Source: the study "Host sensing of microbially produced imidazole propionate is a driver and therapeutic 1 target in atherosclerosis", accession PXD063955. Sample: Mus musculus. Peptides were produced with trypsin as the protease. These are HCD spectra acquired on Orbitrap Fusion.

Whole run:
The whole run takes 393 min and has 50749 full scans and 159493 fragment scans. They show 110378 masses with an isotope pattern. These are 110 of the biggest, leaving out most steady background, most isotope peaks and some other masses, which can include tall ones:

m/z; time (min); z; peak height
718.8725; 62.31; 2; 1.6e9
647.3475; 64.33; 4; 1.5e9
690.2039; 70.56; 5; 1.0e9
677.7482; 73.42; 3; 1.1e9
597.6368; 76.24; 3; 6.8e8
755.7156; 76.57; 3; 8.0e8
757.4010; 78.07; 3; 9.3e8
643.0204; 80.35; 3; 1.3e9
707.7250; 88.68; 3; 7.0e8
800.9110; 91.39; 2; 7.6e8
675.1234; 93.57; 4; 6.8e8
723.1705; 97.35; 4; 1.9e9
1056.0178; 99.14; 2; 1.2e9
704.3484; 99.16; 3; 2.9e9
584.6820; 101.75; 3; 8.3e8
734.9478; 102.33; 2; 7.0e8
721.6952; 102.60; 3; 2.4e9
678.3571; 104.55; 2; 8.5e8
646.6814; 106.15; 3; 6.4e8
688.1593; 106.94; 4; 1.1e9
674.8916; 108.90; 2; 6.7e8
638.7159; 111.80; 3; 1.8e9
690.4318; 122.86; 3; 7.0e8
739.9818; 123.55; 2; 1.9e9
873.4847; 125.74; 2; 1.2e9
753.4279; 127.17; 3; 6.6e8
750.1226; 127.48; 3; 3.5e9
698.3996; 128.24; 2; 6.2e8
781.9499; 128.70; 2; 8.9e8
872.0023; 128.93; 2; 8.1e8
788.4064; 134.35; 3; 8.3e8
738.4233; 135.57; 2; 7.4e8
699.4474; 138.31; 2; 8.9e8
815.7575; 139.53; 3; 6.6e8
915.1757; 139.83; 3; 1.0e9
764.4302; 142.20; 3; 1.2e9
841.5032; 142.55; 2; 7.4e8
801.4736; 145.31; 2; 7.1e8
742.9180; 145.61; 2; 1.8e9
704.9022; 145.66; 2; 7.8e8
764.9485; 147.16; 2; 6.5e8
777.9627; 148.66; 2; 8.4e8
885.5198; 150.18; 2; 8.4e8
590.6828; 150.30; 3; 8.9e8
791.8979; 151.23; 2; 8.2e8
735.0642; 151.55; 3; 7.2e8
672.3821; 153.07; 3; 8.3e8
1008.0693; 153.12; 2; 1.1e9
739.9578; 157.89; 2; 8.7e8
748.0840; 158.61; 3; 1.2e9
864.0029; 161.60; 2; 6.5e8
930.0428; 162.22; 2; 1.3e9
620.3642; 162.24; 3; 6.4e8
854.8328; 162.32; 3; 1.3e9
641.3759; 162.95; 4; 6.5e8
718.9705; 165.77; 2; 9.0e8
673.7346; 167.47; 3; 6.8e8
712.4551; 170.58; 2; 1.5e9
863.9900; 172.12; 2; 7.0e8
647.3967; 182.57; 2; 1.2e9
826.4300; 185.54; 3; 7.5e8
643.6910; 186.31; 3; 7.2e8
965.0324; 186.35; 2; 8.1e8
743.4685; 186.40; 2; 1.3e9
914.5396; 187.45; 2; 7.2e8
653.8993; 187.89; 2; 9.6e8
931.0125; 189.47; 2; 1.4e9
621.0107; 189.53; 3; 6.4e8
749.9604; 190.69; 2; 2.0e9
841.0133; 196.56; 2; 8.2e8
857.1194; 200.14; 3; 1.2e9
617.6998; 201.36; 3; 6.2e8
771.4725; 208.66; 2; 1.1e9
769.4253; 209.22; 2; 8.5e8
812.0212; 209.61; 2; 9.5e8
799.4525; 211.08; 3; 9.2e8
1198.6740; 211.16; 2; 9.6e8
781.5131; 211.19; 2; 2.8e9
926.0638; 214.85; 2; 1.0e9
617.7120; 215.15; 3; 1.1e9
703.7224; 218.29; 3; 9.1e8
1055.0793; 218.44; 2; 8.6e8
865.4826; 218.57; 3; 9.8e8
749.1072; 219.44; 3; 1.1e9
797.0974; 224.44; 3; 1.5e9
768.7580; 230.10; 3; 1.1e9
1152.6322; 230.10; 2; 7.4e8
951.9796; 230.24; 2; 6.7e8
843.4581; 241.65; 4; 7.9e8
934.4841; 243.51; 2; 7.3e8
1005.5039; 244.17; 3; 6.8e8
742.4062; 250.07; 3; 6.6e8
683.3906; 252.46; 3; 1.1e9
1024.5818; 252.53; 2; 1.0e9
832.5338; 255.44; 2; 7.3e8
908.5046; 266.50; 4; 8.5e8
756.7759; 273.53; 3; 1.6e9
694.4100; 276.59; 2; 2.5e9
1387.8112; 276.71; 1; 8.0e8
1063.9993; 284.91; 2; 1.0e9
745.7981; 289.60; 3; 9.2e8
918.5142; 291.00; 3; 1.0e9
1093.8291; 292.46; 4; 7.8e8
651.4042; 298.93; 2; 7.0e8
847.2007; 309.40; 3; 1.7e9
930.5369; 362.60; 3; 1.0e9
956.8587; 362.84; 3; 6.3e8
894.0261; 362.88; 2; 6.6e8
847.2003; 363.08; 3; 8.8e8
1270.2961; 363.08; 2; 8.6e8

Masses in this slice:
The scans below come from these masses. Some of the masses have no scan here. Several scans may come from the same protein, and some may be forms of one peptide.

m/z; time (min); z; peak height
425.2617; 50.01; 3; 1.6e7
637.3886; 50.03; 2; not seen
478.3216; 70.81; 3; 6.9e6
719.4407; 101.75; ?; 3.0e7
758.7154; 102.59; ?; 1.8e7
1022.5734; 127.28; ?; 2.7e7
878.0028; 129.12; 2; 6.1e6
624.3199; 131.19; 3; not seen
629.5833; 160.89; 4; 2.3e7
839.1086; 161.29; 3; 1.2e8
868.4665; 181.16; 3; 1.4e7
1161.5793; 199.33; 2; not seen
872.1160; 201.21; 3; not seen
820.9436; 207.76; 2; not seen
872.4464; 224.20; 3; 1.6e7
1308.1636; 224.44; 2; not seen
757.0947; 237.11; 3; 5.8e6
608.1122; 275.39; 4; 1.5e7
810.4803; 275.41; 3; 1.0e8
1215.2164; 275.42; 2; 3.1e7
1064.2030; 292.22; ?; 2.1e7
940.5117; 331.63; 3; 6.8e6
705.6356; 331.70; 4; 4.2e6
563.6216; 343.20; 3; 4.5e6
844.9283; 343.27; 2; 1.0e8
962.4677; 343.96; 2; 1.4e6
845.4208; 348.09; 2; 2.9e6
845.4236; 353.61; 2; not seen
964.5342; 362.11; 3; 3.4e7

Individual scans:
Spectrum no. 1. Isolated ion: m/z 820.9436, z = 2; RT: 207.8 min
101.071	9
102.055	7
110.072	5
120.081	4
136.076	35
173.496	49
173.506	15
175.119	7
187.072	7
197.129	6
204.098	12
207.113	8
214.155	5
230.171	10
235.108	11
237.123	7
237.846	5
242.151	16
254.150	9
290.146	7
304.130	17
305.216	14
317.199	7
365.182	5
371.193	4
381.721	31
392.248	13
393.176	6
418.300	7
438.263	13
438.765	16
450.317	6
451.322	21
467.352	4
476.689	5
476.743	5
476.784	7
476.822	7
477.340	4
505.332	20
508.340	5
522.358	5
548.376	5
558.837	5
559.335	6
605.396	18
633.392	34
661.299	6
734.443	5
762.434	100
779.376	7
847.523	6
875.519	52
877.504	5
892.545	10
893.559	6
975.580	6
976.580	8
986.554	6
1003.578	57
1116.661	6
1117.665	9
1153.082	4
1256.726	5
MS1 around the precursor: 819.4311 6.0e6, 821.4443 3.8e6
Best hit: [+304.2071]-SLQELQIGTYAN
Probability correct: 99%
Other possibilities: nothing close
Marked peaks: 204.10 is y2, 392.25 is b1, 505.33 is b2, 633.39 is b3, 762.43 is b4, 875.52 is b5, 1003.58 is b6, 1116.66 is b7, 187.07 is y2-NH3, 986.55 is b6-NH3, 1256.73 is b9-H2O, 477.34 is a2, 605.40 is a3, 734.44 is a4, 847.52 is a5, 975.58 is a6, 207.11 is internal-YA-CO, 214.16 is internal-LQ-CO, 235.11 is internal-YA, 242.15 is internal-LQ, 371.19 is internal-LQE, 393.18 is internal-GTYA, 101.07 is immonium Q, 102.06 is immonium E, 136.08 is immonium Y, 305.22 is cleaved tag

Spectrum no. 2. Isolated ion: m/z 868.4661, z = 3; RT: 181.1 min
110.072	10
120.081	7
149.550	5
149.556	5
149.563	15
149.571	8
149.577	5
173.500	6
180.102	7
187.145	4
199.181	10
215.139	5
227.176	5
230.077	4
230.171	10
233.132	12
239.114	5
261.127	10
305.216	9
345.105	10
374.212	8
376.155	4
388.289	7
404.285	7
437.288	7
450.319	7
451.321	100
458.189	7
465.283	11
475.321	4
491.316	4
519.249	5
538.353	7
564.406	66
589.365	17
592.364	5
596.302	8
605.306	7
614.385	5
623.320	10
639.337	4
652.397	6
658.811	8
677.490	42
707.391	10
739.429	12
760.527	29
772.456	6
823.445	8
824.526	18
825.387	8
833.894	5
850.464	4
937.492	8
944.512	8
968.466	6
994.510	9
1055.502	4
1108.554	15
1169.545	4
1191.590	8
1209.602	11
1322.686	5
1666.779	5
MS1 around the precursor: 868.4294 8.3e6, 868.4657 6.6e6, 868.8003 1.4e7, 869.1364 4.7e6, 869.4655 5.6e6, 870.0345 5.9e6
Best hit: IITHPNFNGNTLDNDIM[+15.9949]LIK[+304.2071]
Probability correct: 99%
Other possibilities: nothing close
Marked peaks: 451.32 is y1, 564.41 is y2, 677.49 is y3, 824.53 is y4, 227.18 is b2, 465.28 is b4, 823.45 is b7, 937.49 is b8, 994.51 is b9, 1108.55 is b10, 1209.60 is b11, 605.31 is b11²⁺, 1322.69 is b12, 1666.78 is b15, 833.89 is b15²⁺, 760.53 is y4-CH4SO, 1191.59 is b11-H2O, 596.30 is b11-H2O²⁺, 825.39 is b15-NH3²⁺, 199.18 is a2, 437.29 is a4, 187.15 is internal-IT-CO, 215.14 is internal-IT, 230.08 is internal-DN, 233.13 is internal-IM[+15.9949]-CO, 239.11 is internal-TH, 261.13 is internal-IM[+15.9949], 345.11 is internal-DND, 374.21 is internal-IM[+15.9949]L, 376.16 is internal-DIM[+15.9949], 458.19 is internal-LDND, 110.07 is immonium H, 120.08 is immonium F, 305.22 is cleaved tag

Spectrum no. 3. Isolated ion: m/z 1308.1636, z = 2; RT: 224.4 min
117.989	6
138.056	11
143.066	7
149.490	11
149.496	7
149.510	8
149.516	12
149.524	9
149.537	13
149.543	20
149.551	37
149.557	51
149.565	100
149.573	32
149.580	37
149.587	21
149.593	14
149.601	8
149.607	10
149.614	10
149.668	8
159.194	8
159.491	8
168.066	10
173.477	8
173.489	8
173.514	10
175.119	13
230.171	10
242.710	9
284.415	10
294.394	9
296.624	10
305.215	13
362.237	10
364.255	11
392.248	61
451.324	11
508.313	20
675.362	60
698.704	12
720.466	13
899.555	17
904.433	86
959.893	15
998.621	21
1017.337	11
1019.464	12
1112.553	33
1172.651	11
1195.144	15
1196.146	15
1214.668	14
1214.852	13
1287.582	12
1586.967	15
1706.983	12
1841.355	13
Best hit: [+304.2071]-SPPTVLVIC[+57.0215]GPGNN[+0.9840]GGDGLVC[+57.0215]AR
Probability correct: 90%
Other possibilities: nothing close
Marked peaks: 175.12 is y1, 675.36 is y6, 904.43 is y9, 1019.46 is y10, 1287.58 is y13, 1112.55 is y22²⁺, 392.25 is b1, 899.56 is b6, 998.62 is b7, 364.26 is a1, 508.31 is internal-PPTVL, 305.22 is cleaved tag

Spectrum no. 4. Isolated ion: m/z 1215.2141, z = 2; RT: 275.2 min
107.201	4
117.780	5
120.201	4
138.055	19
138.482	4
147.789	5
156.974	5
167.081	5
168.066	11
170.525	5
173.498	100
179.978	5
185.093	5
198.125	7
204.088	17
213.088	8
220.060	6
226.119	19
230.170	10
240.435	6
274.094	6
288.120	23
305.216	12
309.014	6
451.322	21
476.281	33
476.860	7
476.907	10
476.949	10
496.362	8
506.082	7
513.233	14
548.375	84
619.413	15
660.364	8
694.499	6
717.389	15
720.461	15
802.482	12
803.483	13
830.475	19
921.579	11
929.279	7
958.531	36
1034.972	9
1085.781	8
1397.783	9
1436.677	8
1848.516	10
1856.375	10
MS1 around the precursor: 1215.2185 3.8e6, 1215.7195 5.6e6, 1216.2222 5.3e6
Best hit: [+304.2071]-GNPSGIQPDLLISLTAPK[+304.2071]
Probability correct: 99%
Other possibilities: nothing close
Marked peaks: 451.32 is y1, 548.38 is y2, 619.41 is y3, 720.46 is y4, 476.28 is b2, 660.36 is b4, 717.39 is b5, 830.48 is b6, 958.53 is b7, 802.48 is a6, 305.22 is cleaved tag

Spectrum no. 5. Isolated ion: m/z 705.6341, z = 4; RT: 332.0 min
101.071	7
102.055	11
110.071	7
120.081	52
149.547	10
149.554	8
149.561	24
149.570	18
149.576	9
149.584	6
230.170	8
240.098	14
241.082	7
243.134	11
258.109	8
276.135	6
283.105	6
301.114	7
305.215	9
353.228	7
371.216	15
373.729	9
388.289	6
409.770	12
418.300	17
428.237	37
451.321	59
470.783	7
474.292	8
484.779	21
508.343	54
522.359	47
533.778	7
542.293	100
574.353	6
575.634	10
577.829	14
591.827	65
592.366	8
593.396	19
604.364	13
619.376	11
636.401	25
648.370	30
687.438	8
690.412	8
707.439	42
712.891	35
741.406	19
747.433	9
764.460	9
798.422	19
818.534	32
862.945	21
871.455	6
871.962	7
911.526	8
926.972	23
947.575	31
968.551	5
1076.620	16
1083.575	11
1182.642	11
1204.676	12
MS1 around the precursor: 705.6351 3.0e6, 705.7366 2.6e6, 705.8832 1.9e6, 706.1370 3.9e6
Best hit: [+304.2071]-LGEHNIDVLEGNEQFINAAK[+304.2071]
Probability correct: 99%
Other possibilities: nothing close
Marked peaks: 451.32 is y1, 522.36 is y2, 593.40 is y3, 707.44 is y4, 418.30 is b1, 604.36 is b3, 371.22 is b4²⁺, 428.24 is b5²⁺, 968.55 is b6, 484.78 is b6²⁺, 1083.58 is b7, 542.29 is b7²⁺, 1182.64 is b8, 591.83 is b8²⁺, 648.37 is b9²⁺, 712.89 is b10²⁺, 741.41 is b11²⁺, 798.42 is b12²⁺, 862.95 is b13²⁺, 926.97 is b14²⁺, 690.41 is y4-NH3, 533.78 is b7-NH3²⁺, 240.10 is internal-EQ-H2O, 243.13 is internal-LE, 258.11 is internal-EQ, 276.14 is internal-QF, 283.11 is internal-EGN-H2O, 301.11 is internal-EGN, 101.07 is immonium Q, 102.06 is immonium E, 110.07 is immonium H, 120.08 is immonium F, 305.22 is cleaved tag
Likely interfering peptide: [+304.2071]-ISSLLEEQFQQGK[+304.2071], 3+, precursor 705.74. Ions: 508.34 is y2, 592.37 is b3, 636.40 is y3, 764.46 is y4, 818.53 is b5, 911.53 is y5, 947.58 is b6, 1076.62 is b7, 1204.68 is b8

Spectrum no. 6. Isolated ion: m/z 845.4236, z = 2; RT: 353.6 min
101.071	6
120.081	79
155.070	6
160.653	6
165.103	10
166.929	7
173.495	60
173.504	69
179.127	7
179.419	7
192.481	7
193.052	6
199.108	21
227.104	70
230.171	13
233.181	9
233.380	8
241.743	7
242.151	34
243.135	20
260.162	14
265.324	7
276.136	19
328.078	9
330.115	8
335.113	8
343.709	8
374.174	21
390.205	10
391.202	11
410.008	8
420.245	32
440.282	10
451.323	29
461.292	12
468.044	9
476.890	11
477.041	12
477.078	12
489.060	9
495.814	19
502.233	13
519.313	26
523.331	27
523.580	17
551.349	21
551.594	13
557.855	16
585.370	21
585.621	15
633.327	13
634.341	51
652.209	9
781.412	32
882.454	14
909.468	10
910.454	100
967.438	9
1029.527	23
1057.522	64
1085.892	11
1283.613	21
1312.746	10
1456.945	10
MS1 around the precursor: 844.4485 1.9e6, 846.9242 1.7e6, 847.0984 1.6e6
Best hit: [+304.2071]-DVN[+0.9840]FEFPEFQL
Probability correct: 99%
Other possibilities: nothing close
Marked peaks: 260.16 is y2, 633.33 is y5, 420.25 is b1, 519.31 is b2, 634.34 is b3, 781.41 is b4, 910.45 is b5, 1057.52 is b6, 1283.61 is b8, 242.15 is y2-H2O, 243.14 is y2-NH3, 390.21 is y3-NH3, 882.45 is a5, 1029.53 is a6, 374.17 is internal-EFP, 502.23 is internal-PEFQ, 101.07 is immonium Q, 120.08 is immonium F

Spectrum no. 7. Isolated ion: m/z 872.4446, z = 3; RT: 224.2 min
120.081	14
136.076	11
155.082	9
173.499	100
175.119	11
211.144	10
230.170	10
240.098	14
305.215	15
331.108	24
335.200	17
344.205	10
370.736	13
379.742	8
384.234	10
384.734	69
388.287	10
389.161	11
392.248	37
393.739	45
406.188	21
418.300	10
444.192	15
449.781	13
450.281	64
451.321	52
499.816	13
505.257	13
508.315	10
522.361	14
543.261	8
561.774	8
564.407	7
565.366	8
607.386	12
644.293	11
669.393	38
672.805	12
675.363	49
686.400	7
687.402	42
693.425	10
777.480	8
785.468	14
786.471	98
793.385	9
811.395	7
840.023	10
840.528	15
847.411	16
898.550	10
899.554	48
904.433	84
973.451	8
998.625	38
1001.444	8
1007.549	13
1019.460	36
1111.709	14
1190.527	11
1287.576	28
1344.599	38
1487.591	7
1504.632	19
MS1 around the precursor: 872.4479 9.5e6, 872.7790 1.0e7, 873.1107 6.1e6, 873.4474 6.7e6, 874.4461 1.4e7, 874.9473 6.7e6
Same neutral mass as scan 3, at another charge and at about the same time. The peaks in common include that scan's b1, b6, b7, y1, y6, y9, y10 and y13.
Best hit: [+304.2071]-SPPTVLVIC[+57.0215]GPGNN[+0.9840]GGDGLVC[+57.0215]AR
Probability correct: 98%
Other possibilities: nothing close
Marked peaks: 175.12 is y1, 406.19 is y3, 505.26 is y4, 675.36 is y6, 847.41 is y8, 904.43 is y9, 1019.46 is y10, 1190.53 is y12, 1287.58 is y13, 644.29 is y13²⁺, 1344.60 is y14, 672.81 is y14²⁺, 1504.63 is y15, 392.25 is b1, 687.40 is b4, 786.47 is b5, 899.55 is b6, 998.63 is b7, 1111.71 is b8, 389.16 is y3-NH3, 1001.44 is y10-H2O, 669.39 is b4-H2O, 155.08 is internal-GP, 508.32 is internal-PPTVL, 607.39 is internal-PPTVLV, 305.22 is cleaved tag

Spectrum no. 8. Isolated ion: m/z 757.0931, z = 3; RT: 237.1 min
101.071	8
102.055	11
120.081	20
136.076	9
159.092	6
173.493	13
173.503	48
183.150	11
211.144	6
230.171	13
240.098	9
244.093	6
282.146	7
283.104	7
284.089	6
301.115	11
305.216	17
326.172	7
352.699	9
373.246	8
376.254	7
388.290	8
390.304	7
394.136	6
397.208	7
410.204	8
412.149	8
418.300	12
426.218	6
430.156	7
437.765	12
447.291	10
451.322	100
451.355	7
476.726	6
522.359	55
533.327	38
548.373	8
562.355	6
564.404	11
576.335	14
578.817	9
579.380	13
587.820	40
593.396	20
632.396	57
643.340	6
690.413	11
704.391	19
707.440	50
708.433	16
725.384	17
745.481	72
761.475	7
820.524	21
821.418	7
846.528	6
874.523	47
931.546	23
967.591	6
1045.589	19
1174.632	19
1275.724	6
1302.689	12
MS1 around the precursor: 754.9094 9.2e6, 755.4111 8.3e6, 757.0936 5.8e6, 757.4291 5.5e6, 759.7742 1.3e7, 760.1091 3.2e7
Compared with scan 5, this peptide measures about 550.25 Da lighter. Recurring here: scan 5's b1, y1, y2, y3 and y4. Moved by the same mass: that scan's b7 to 533.33 (b2 here), b8 to 632.40 (b3 here).
Best hit: [+304.2071]-IDVLEGNEQFINAAK[+304.2071]
Probability correct: 99%
Other possibilities: nothing close
Marked peaks: 451.32 is y1, 522.36 is y2, 593.40 is y3, 707.44 is y4, 820.52 is y5, 967.59 is y6, 418.30 is b1, 533.33 is b2, 632.40 is b3, 745.48 is b4, 874.52 is b5, 931.55 is b6, 1045.59 is b7, 1174.63 is b8, 1302.69 is b9, 690.41 is y4-NH3, 390.30 is a1, 846.53 is a5, 244.09 is internal-NE, 283.10 is internal-EGN-H2O, 301.12 is internal-EGN, 430.16 is internal-EGNE, 101.07 is immonium Q, 102.06 is immonium E, 120.08 is immonium F, 305.22 is cleaved tag

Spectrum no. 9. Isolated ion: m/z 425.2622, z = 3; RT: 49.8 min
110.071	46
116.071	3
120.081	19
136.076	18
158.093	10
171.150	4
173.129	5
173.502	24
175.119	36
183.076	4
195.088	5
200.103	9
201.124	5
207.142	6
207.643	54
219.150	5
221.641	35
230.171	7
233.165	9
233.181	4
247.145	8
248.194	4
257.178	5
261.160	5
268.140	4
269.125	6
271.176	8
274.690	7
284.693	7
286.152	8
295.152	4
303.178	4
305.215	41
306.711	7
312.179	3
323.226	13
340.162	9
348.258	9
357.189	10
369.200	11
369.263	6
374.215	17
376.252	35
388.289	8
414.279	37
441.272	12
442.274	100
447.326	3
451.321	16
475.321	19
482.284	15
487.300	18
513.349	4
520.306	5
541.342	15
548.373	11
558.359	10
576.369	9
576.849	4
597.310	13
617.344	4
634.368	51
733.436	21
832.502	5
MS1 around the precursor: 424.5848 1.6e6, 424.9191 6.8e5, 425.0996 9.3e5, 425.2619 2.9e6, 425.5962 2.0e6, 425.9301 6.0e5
Best hit: [+304.2071]-HVVFIAQR
Probability correct: 99%
Other possibilities: nothing close
Marked peaks: 175.12 is y1, 303.18 is y2, 374.22 is y3, 487.30 is y4, 634.37 is y5, 733.44 is y6, 832.50 is y7, 442.27 is b1, 221.64 is b1²⁺, 541.34 is b2, 271.18 is b2²⁺, 158.09 is y1-NH3, 286.15 is y2-NH3, 357.19 is y3-NH3, 617.34 is y5-NH3, 414.28 is a1, 513.35 is a2, 200.10 is internal-AQ, 219.15 is internal-VF-CO, 233.17 is internal-FI-CO, 247.15 is internal-VF, 261.16 is internal-FI, 110.07 is immonium H, 120.08 is immonium F, 305.22 is cleaved tag
Likely interfering peptide: [+304.2071]-AVTVDLGHR, 3+, precursor 424.59. Ions: 312.18 is y2, 369.20 is y3, 475.32 is b2, 482.28 is y4, 576.37 is b3, 597.31 is y5

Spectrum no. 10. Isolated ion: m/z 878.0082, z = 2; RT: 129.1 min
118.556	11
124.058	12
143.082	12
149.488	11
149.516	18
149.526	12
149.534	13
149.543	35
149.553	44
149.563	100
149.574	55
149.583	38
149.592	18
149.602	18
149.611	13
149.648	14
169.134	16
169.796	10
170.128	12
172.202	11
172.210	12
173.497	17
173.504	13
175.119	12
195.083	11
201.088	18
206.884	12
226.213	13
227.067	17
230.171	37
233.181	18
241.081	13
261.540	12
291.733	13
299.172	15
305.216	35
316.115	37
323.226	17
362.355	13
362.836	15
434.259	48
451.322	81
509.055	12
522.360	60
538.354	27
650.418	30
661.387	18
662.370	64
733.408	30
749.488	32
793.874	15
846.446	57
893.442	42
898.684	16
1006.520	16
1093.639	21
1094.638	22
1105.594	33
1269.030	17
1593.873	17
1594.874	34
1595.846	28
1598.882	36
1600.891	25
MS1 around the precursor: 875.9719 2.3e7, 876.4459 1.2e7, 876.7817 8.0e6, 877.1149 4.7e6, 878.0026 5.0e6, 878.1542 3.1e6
Best hit: [+304.2071]-EIDAC[+57.0215]IVQAK[+304.2071]
Probability correct: 90%
Other possibilities: nothing close
Marked peaks: 451.32 is y1, 522.36 is y2, 650.42 is y3, 749.49 is y4, 1093.64 is y7, 661.39 is y9²⁺, 434.26 is b1, 662.37 is b3, 733.41 is b4, 893.44 is b5, 1006.52 is b6, 1105.59 is b7, 299.17 is internal-VQA, 305.22 is cleaved tag, 1094.64 is y7 iso1

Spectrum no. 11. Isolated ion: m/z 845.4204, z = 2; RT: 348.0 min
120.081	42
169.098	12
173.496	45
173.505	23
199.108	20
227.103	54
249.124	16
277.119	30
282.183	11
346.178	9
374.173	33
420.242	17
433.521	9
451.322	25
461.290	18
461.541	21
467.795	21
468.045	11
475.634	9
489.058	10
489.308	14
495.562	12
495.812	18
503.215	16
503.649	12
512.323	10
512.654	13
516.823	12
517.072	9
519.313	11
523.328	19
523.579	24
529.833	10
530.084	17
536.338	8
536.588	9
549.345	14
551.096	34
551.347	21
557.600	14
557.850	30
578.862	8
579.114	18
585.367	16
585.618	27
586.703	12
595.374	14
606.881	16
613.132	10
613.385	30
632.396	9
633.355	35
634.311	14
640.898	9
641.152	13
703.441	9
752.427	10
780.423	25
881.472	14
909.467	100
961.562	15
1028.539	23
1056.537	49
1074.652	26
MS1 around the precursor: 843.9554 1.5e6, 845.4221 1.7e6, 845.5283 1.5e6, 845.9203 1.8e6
Best hit: [+304.2071]-DVNFEFPEFQ[+0.9840]L
Probability correct: 95%
Other possibilities: nothing close
Marked peaks: 634.31 is y5, 420.24 is b1, 519.31 is b2, 633.36 is b3, 780.42 is b4, 909.47 is b5, 1056.54 is b6, 752.43 is a4, 881.47 is a5, 1028.54 is a6, 374.17 is internal-EFP, 503.22 is internal-EFPE, 120.08 is immonium F

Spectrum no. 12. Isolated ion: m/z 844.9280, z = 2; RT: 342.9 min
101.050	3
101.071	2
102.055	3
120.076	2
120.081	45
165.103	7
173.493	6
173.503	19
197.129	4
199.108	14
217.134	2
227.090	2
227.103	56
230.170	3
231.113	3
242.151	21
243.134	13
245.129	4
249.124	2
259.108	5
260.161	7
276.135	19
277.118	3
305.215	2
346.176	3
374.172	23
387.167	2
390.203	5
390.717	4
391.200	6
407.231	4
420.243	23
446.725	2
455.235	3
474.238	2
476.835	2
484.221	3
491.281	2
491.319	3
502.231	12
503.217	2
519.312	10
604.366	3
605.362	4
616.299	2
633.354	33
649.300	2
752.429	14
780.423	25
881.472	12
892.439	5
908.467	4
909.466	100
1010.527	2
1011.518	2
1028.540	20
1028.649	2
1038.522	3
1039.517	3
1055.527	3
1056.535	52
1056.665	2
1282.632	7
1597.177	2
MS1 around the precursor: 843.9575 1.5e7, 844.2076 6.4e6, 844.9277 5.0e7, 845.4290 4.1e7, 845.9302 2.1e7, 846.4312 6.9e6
Against scan 11, this peptide measures about 0.98 Da lighter. Shared peaks include that scan's b1, b2, b3, b4, b5 and b6.
Best hit: [+304.2071]-DVNFEFPEFQL
Probability correct: 99%
Other possibilities: nothing close
Marked peaks: 260.16 is y2, 407.23 is y3, 420.24 is b1, 519.31 is b2, 633.35 is b3, 780.42 is b4, 909.47 is b5, 1056.54 is b6, 1282.63 is b8, 242.15 is y2-H2O, 243.13 is y2-NH3, 390.20 is y3-NH3, 616.30 is y5-NH3, 892.44 is b5-NH3, 1038.52 is b6-H2O, 1039.52 is b6-NH3, 491.32 is a2, 605.36 is a3, 752.43 is a4, 881.47 is a5, 1028.54 is a6, 199.11 is internal-PE-CO, 217.13 is internal-FP-CO, 227.10 is internal-PE, 245.13 is internal-FP, 249.12 is internal-FE-CO, 259.11 is internal-FE-H2O, 276.14 is internal-FQ, 277.12 is internal-FE, 374.17 is internal-EFP, 502.23 is internal-PEFQ, 503.22 is internal-EFPE, 101.07 is immonium Q, 102.06 is immonium E, 120.08 is immonium F, 305.22 is cleaved tag

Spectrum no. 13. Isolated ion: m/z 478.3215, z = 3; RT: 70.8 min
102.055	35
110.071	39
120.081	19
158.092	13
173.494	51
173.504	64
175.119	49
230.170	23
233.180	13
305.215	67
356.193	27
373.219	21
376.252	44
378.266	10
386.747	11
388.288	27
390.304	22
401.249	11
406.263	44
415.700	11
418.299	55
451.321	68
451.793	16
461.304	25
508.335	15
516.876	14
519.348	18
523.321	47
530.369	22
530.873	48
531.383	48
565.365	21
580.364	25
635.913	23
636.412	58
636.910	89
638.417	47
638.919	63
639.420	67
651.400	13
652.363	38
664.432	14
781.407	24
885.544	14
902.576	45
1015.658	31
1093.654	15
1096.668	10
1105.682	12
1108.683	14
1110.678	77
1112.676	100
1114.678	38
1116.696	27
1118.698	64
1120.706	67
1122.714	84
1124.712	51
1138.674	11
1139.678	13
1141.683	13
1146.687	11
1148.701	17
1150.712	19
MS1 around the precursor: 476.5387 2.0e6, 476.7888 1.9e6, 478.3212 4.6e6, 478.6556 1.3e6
Best hit: [+304.2071]-ILPK[+304.2071]PTR
Probability correct: 95%
Other possibilities: nothing close
Marked peaks: 175.12 is y1, 373.22 is y3, 902.58 is y5, 451.79 is y5²⁺, 1015.66 is y6, 508.34 is y6²⁺, 418.30 is b1, 531.38 is b2, 530.87 is b4²⁺, 158.09 is y1-NH3, 356.19 is y3-NH3, 885.54 is y5-NH3, 390.30 is a1, 305.22 is cleaved tag

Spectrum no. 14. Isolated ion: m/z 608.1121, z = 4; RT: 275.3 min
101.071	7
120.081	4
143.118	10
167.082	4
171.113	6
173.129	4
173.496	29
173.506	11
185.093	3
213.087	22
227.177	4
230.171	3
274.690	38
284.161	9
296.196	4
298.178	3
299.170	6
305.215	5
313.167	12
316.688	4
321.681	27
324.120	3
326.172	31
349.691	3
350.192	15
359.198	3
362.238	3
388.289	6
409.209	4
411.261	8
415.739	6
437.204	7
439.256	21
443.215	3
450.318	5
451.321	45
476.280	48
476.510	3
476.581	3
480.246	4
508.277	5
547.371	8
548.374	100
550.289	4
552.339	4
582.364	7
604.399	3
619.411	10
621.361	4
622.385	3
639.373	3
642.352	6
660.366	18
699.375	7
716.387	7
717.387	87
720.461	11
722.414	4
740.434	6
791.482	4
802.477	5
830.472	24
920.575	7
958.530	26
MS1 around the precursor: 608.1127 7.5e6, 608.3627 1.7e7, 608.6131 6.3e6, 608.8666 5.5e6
Same neutral mass as scan 4, at another charge and at about the same time. Recurring here: scan 4's b4, b5, b6, b7, y1, y2, y3 and y4.
Best hit: [+304.2071]-GNPSGIQPDLLISLTAPK[+304.2071]
Probability correct: 99%
Other possibilities: nothing close
Marked peaks: 451.32 is y1, 548.37 is y2, 274.69 is y2²⁺, 619.41 is y3, 720.46 is y4, 920.58 is y6, 362.24 is b1, 476.28 is b2, 660.37 is b4, 717.39 is b5, 830.47 is b6, 958.53 is b7, 791.48 is y12-H2O²⁺, 642.35 is b4-H2O, 699.38 is b5-H2O, 802.48 is a6, 143.12 is internal-GI-CO, 167.08 is internal-PS-H2O, 171.11 is internal-GI, 185.09 is internal-PS, 213.09 is internal-PD, 227.18 is internal-LL, 299.17 is internal-GIQ, 326.17 is internal-PDL, 439.26 is internal-PDLL, 552.34 is internal-PDLLI, 639.37 is internal-PDLLIS, 101.07 is immonium Q, 305.22 is cleaved tag

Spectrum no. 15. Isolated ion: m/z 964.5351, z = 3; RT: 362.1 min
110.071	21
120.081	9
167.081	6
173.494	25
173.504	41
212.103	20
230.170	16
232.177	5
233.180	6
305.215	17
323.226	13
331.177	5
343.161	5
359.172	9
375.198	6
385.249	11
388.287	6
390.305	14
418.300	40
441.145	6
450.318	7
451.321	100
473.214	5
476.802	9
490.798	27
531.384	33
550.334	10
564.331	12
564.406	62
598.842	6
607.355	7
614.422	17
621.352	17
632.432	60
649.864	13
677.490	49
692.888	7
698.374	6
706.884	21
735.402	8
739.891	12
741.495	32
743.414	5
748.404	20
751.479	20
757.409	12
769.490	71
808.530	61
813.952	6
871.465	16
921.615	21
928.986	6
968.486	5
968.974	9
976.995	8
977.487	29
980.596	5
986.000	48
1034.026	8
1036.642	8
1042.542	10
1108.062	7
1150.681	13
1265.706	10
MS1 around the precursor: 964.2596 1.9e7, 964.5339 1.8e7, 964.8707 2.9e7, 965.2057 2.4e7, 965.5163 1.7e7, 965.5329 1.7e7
Compared with scan 2, the neutral mass is about 288.21 Da heavier. The peaks in common include that scan's y1, y2 and y3.
Best hit: [+304.2071]-IITHPNFNGNTLDNDIMLIK[+304.2071]
Probability correct: 99%
Other possibilities: nothing close
Marked peaks: 451.32 is y1, 564.41 is y2, 677.49 is y3, 808.53 is y4, 921.62 is y5, 1036.64 is y6, 1150.68 is y7, 1265.71 is y8, 418.30 is b1, 531.38 is b2, 632.43 is b3, 769.49 is b4, 385.25 is b4²⁺, 980.60 is b6, 490.80 is b6²⁺, 564.33 is b7²⁺, 621.35 is b8²⁺, 649.86 is b9²⁺, 706.88 is b10²⁺, 757.41 is b11²⁺, 813.95 is b12²⁺, 871.47 is b13²⁺, 986.00 is b15²⁺, 1042.54 is b16²⁺, 1108.06 is b17²⁺, 614.42 is b3-H2O, 751.48 is b4-H2O, 698.37 is b10-NH3²⁺, 748.40 is b11-H2O²⁺, 977.00 is b15-H2O²⁺, 977.49 is b15-NH3²⁺, 1034.03 is b16-NH3²⁺, 390.31 is a1, 741.50 is a4, 212.10 is internal-PN, 343.16 is internal-LDN, 359.17 is internal-PNF, 473.21 is internal-PNFN, 110.07 is immonium H, 120.08 is immonium F, 305.22 is cleaved tag

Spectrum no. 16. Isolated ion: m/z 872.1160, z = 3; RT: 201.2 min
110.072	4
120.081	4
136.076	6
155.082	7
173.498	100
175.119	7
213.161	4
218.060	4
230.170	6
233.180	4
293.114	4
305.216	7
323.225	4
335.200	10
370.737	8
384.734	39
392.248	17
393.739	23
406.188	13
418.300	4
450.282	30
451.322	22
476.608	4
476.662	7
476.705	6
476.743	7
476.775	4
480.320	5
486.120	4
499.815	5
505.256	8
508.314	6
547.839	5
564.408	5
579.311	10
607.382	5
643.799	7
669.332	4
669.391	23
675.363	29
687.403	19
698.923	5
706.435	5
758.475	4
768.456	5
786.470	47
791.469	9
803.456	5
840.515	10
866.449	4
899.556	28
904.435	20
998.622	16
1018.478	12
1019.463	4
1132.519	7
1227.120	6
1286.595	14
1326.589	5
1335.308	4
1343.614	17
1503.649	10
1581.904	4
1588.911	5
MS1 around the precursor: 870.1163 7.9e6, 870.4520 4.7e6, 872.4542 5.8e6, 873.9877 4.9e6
Relative to scan 7, this peptide measures about 0.99 Da lighter. Shared peaks include that scan's b5, b6, b7, y1, y3, y4, y6 and y9. Shifted by that mass, divided by the ion's charge: that scan's y10 to 1018.48, y13 to 1286.60, y13²⁺ to 643.80, y14 to 1343.61, y15 to 1503.65.
Best hit: [+304.2071]-SPPTVLVIC[+57.0215]GPGNNGGDGLVC[+57.0215]AR
Probability correct: 99%
Other possibilities: nothing close
Marked peaks: 175.12 is y1, 406.19 is y3, 505.26 is y4, 675.36 is y6, 904.44 is y9, 1018.48 is y10, 1132.52 is y11, 1286.60 is y13, 643.80 is y13²⁺, 1343.61 is y14, 1503.65 is y15, 392.25 is b1, 687.40 is b4, 786.47 is b5, 899.56 is b6, 998.62 is b7, 1326.59 is y14-NH3, 669.39 is b4-H2O, 768.46 is b5-H2O, 758.48 is a5, 866.45 is prec-NH3³⁺, 155.08 is internal-GP, 213.16 is internal-VL, 218.06 is internal-C[+57.0215]G, 508.31 is internal-PPTVL, 607.38 is internal-PPTVLV, 305.22 is cleaved tag

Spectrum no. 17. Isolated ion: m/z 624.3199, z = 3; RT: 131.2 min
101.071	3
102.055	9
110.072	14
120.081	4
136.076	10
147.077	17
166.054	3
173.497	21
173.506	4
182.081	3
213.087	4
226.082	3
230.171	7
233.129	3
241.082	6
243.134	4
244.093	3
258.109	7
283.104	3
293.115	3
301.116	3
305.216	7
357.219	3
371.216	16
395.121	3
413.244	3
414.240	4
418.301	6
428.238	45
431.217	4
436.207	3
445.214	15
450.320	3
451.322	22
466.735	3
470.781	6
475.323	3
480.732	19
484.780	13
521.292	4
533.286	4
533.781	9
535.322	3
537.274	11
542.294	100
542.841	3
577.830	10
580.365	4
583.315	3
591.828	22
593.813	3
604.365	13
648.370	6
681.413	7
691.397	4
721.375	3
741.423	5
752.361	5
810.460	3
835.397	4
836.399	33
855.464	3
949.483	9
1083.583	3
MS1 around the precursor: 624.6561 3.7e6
Compared with scan 5, this peptide measures about 948.57 Da lighter. The peaks in common include that scan's b3, b4²⁺, b5²⁺, b6²⁺, b7, b7²⁺, b8²⁺ and b9²⁺.
Best hit: [+304.2071]-LGEHNIDVLEGNEQ
Probability correct: 99%
Other possibilities: nothing close
Marked peaks: 147.08 is y1, 418.30 is b1, 475.32 is b2, 604.37 is b3, 741.42 is b4, 371.22 is b4²⁺, 855.46 is b5, 428.24 is b5²⁺, 484.78 is b6²⁺, 1083.58 is b7, 542.29 is b7²⁺, 591.83 is b8²⁺, 648.37 is b9²⁺, 258.11 is y2-H2O, 533.29 is b7-H2O²⁺, 533.78 is b7-NH3²⁺, 583.32 is b8-NH3²⁺, 226.08 is internal-NE-H2O, 243.13 is internal-LE, 244.09 is internal-NE, 283.10 is internal-EGN-H2O, 301.12 is internal-EGN, 101.07 is immonium Q, 102.06 is immonium E, 110.07 is immonium H, 305.22 is cleaved tag

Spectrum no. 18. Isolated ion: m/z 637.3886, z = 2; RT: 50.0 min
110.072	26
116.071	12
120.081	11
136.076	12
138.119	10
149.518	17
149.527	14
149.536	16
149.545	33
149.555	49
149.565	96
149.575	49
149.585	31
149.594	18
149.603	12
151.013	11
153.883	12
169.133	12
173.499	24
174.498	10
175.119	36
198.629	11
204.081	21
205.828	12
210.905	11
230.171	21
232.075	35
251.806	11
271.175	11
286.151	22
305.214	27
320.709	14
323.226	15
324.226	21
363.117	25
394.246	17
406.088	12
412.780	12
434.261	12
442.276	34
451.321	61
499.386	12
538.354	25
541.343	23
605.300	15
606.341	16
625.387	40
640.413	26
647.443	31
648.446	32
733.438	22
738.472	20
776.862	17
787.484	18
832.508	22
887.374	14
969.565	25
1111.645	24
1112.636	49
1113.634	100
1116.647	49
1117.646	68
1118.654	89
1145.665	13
The same neutral mass as scan 9, in a different charge state and at about the same time. Shared peaks include that scan's b1, b2, y1, y6 and y7.
Best hit: [+304.2071]-HVVFIAQR
Probability correct: 98%
Other possibilities: nothing close
Marked peaks: 175.12 is y1, 733.44 is y6, 832.51 is y7, 442.28 is b1, 541.34 is b2, 640.41 is b3, 787.48 is b4, 394.25 is b4²⁺, 286.15 is y2-NH3, 110.07 is immonium H, 120.08 is immonium F, 305.21 is cleaved tag

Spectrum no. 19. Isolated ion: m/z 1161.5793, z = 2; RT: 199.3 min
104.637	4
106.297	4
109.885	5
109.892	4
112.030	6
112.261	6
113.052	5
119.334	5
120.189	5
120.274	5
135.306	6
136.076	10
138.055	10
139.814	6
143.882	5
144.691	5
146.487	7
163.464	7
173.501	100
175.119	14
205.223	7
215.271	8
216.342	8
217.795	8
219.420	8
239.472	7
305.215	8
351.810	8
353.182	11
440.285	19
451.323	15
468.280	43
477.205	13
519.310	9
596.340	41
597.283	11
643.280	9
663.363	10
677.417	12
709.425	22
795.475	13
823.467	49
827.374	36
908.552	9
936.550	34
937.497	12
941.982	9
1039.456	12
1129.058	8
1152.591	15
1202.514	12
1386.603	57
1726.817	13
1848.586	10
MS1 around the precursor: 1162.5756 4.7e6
Best hit: [+304.2071]-YQLNLPSYPDTEC[+57.0215]VYR
Probability correct: 99%
Other possibilities: nothing close
Marked peaks: 175.12 is y1, 597.28 is y4, 827.37 is y6, 1039.46 is y8, 1202.51 is y9, 1386.60 is y11, 1726.82 is y14, 468.28 is b1, 596.34 is b2, 709.43 is b3, 823.47 is b4, 936.55 is b5, 440.29 is a1, 795.48 is a4, 908.55 is a5, 136.08 is immonium Y, 305.22 is cleaved tag

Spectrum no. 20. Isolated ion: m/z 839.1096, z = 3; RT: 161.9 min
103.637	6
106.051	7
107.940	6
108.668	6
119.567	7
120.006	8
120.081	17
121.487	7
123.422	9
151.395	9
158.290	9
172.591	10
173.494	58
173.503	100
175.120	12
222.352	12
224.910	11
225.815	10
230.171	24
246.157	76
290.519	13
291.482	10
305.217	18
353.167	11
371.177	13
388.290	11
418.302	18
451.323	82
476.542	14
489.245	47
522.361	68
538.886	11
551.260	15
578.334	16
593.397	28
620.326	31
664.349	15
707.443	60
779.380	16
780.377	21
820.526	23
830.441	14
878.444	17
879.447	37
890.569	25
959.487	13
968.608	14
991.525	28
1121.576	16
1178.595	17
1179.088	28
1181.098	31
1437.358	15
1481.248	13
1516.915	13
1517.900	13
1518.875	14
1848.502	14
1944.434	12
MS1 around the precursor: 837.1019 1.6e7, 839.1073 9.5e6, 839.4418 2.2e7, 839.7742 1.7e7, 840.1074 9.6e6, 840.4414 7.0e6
Against scan 5, this peptide measures about 304.20 Da lighter. The peaks in common include that scan's y1, y2, y3 and y4. Shifted by that mass: that scan's b6 to 664.35, b7 to 779.38, b8 to 878.44.
Best hit: LGEHNIDVLEGNEQFINAAK[+304.2071]
Probability correct: 99%
Other possibilities: nothing close
Marked peaks: 451.32 is y1, 522.36 is y2, 593.40 is y3, 707.44 is y4, 820.53 is y5, 551.26 is b5, 664.35 is b6, 779.38 is b7, 878.44 is b8, 991.53 is b9, 120.08 is immonium F, 305.22 is cleaved tag

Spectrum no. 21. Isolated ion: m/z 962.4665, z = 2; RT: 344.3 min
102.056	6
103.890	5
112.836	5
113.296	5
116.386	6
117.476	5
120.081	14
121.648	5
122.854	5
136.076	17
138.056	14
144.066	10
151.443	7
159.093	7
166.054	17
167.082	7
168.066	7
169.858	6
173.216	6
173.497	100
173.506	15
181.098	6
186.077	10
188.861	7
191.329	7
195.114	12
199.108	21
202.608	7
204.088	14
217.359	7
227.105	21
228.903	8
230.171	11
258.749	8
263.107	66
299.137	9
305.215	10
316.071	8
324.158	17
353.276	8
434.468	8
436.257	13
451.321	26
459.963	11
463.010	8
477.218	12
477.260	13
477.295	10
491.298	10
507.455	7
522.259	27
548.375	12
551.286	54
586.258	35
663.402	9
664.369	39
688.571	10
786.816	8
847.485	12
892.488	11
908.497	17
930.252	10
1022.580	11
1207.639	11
Best hit: [+304.2071]-MDIPFLGEMPPEPM[+15.9949]
Probability correct: 99%
Other possibilities: nothing close
Marked peaks: 166.05 is y1, 263.11 is y2, 586.26 is y5, 436.26 is b1, 551.29 is b2, 664.37 is b3, 908.50 is b5, 1207.64 is b8, 199.11 is y2-CH4SO, 522.26 is y5-CH4SO, 324.16 is internal-PPE, 102.06 is immonium E, 120.08 is immonium F, 305.22 is cleaved tag

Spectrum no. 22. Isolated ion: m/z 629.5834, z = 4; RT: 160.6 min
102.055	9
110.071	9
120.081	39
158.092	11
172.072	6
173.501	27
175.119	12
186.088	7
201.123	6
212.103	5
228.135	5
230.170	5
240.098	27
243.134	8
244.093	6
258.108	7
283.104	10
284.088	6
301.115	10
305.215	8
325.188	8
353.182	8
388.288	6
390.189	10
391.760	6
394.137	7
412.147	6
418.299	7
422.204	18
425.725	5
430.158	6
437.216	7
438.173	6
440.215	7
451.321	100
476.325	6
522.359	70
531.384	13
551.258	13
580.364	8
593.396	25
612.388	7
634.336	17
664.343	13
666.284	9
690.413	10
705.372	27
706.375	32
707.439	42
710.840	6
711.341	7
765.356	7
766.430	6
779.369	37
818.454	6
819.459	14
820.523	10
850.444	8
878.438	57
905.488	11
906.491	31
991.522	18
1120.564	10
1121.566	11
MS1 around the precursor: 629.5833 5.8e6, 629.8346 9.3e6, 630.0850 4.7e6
The same neutral mass as scan 20, in a different charge state. Shared peaks include that scan's b7, b8, b9, y1, y2, y3, y4 and y5.
Best hit: LGEHNIDVLEGNEQFINAAK[+304.2071]
Probability correct: 99%
Other possibilities: nothing close
Marked peaks: 451.32 is y1, 522.36 is y2, 593.40 is y3, 707.44 is y4, 820.52 is y5, 437.22 is b4, 551.26 is b5, 664.34 is b6, 779.37 is b7, 390.19 is b7²⁺, 878.44 is b8, 991.52 is b9, 1120.56 is b10, 710.84 is b13²⁺, 690.41 is y4-NH3, 850.44 is a8, 158.09 is internal-NA-CO, 172.07 is internal-GN, 186.09 is internal-NA, 228.14 is internal-NI, 240.10 is internal-EQ-H2O, 243.13 is internal-LE, 244.09 is internal-NE, 258.11 is internal-EQ, 283.10 is internal-EGN-H2O, 301.12 is internal-EGN, 430.16 is internal-EGNE, 438.17 is internal-GEHN, 102.06 is immonium E, 110.07 is immonium H, 120.08 is immonium F, 305.22 is cleaved tag, 711.34 is b13²⁺ iso1, 1121.57 is b10 iso1

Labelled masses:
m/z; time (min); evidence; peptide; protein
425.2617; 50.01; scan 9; [+304.2071]-HVVFIAQR; Rps7
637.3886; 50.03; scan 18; [+304.2071]-HVVFIAQR; Rps7
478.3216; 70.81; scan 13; [+304.2071]-ILPK[+304.2071]PTR; Rps7
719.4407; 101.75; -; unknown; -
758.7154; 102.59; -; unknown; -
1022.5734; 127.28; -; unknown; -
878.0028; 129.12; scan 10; [+304.2071]-EIDAC[+57.0215]IVQAK[+304.2071]; Reep4
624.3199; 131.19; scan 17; [+304.2071]-LGEHNIDVLEGNEQ; Trypsin (P00761) of Sus scrofa, a contaminant
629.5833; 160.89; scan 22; LGEHNIDVLEGNEQFINAAK[+304.2071]; Trypsin (P00761) of Sus scrofa, a contaminant
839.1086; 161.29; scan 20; LGEHNIDVLEGNEQFINAAK[+304.2071]; Trypsin (P00761) of Sus scrofa, a contaminant
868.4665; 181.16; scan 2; IITHPNFNGNTLDNDIM[+15.9949]LIK[+304.2071]; Trypsin (P00761) of Sus scrofa, a contaminant
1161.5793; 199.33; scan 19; [+304.2071]-YQLNLPSYPDTEC[+57.0215]VYR; Naxe
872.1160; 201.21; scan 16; [+304.2071]-SPPTVLVIC[+57.0215]GPGNNGGDGLVC[+57.0215]AR; Naxe
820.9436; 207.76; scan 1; [+304.2071]-SLQELQIGTYAN; Prkag1
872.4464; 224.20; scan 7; [+304.2071]-SPPTVLVIC[+57.0215]GPGNN[+0.9840]GGDGLVC[+57.0215]AR; Naxe
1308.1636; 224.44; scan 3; [+304.2071]-SPPTVLVIC[+57.0215]GPGNN[+0.9840]GGDGLVC[+57.0215]AR; Naxe
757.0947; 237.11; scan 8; [+304.2071]-IDVLEGNEQFINAAK[+304.2071]; Trypsin (P00761) of Sus scrofa, a contaminant
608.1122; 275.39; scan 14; [+304.2071]-GNPSGIQPDLLISLTAPK[+304.2071]; Naxe
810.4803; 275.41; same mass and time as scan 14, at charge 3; [+304.2071]-GNPSGIQPDLLISLTAPK[+304.2071]; Naxe
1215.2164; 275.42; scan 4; [+304.2071]-GNPSGIQPDLLISLTAPK[+304.2071]; Naxe
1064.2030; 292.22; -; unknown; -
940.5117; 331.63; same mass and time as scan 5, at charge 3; [+304.2071]-LGEHNIDVLEGNEQFINAAK[+304.2071]; Trypsin (P00761) of Sus scrofa, a contaminant
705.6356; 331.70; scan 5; [+304.2071]-LGEHNIDVLEGNEQFINAAK[+304.2071]; Trypsin (P00761) of Sus scrofa, a contaminant
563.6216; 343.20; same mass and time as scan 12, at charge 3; [+304.2071]-DVNFEFPEFQL; Rps7
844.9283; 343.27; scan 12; [+304.2071]-DVNFEFPEFQL; Rps7
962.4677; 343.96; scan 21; [+304.2071]-MDIPFLGEMPPEPM[+15.9949]; Naxe
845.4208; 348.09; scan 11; [+304.2071]-DVNFEFPEFQ[+0.9840]L; Rps7
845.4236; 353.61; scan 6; [+304.2071]-DVN[+0.9840]FEFPEFQL; Rps7
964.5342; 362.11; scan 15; [+304.2071]-IITHPNFNGNTLDNDIMLIK[+304.2071]; Trypsin (P00761) of Sus scrofa, a contaminant

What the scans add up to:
- Scans 2, 5, 8, 15, 17, 20 and 22: 4 peptides of Trypsin (P00761, Sus scrofa), a common contaminant. These scans cover residues 58-97 of its 231 residues.
- Scans 3, 4, 7, 14, 16, 19 and 21: 4 peptides of NAD(P)H-hydrate epimerase (Naxe, Q8K4Z3). These scans cover residues 101-123, 155-168, 222-239 and 265-280 of its 282 residues.
- Scans 6, 9, 11, 12, 13 and 18: 3 peptides of Small ribosomal subunit protein eS7 (Rps7, P62082). These scans cover residues 91-98, 100-106 and 184-194 of its 194 residues.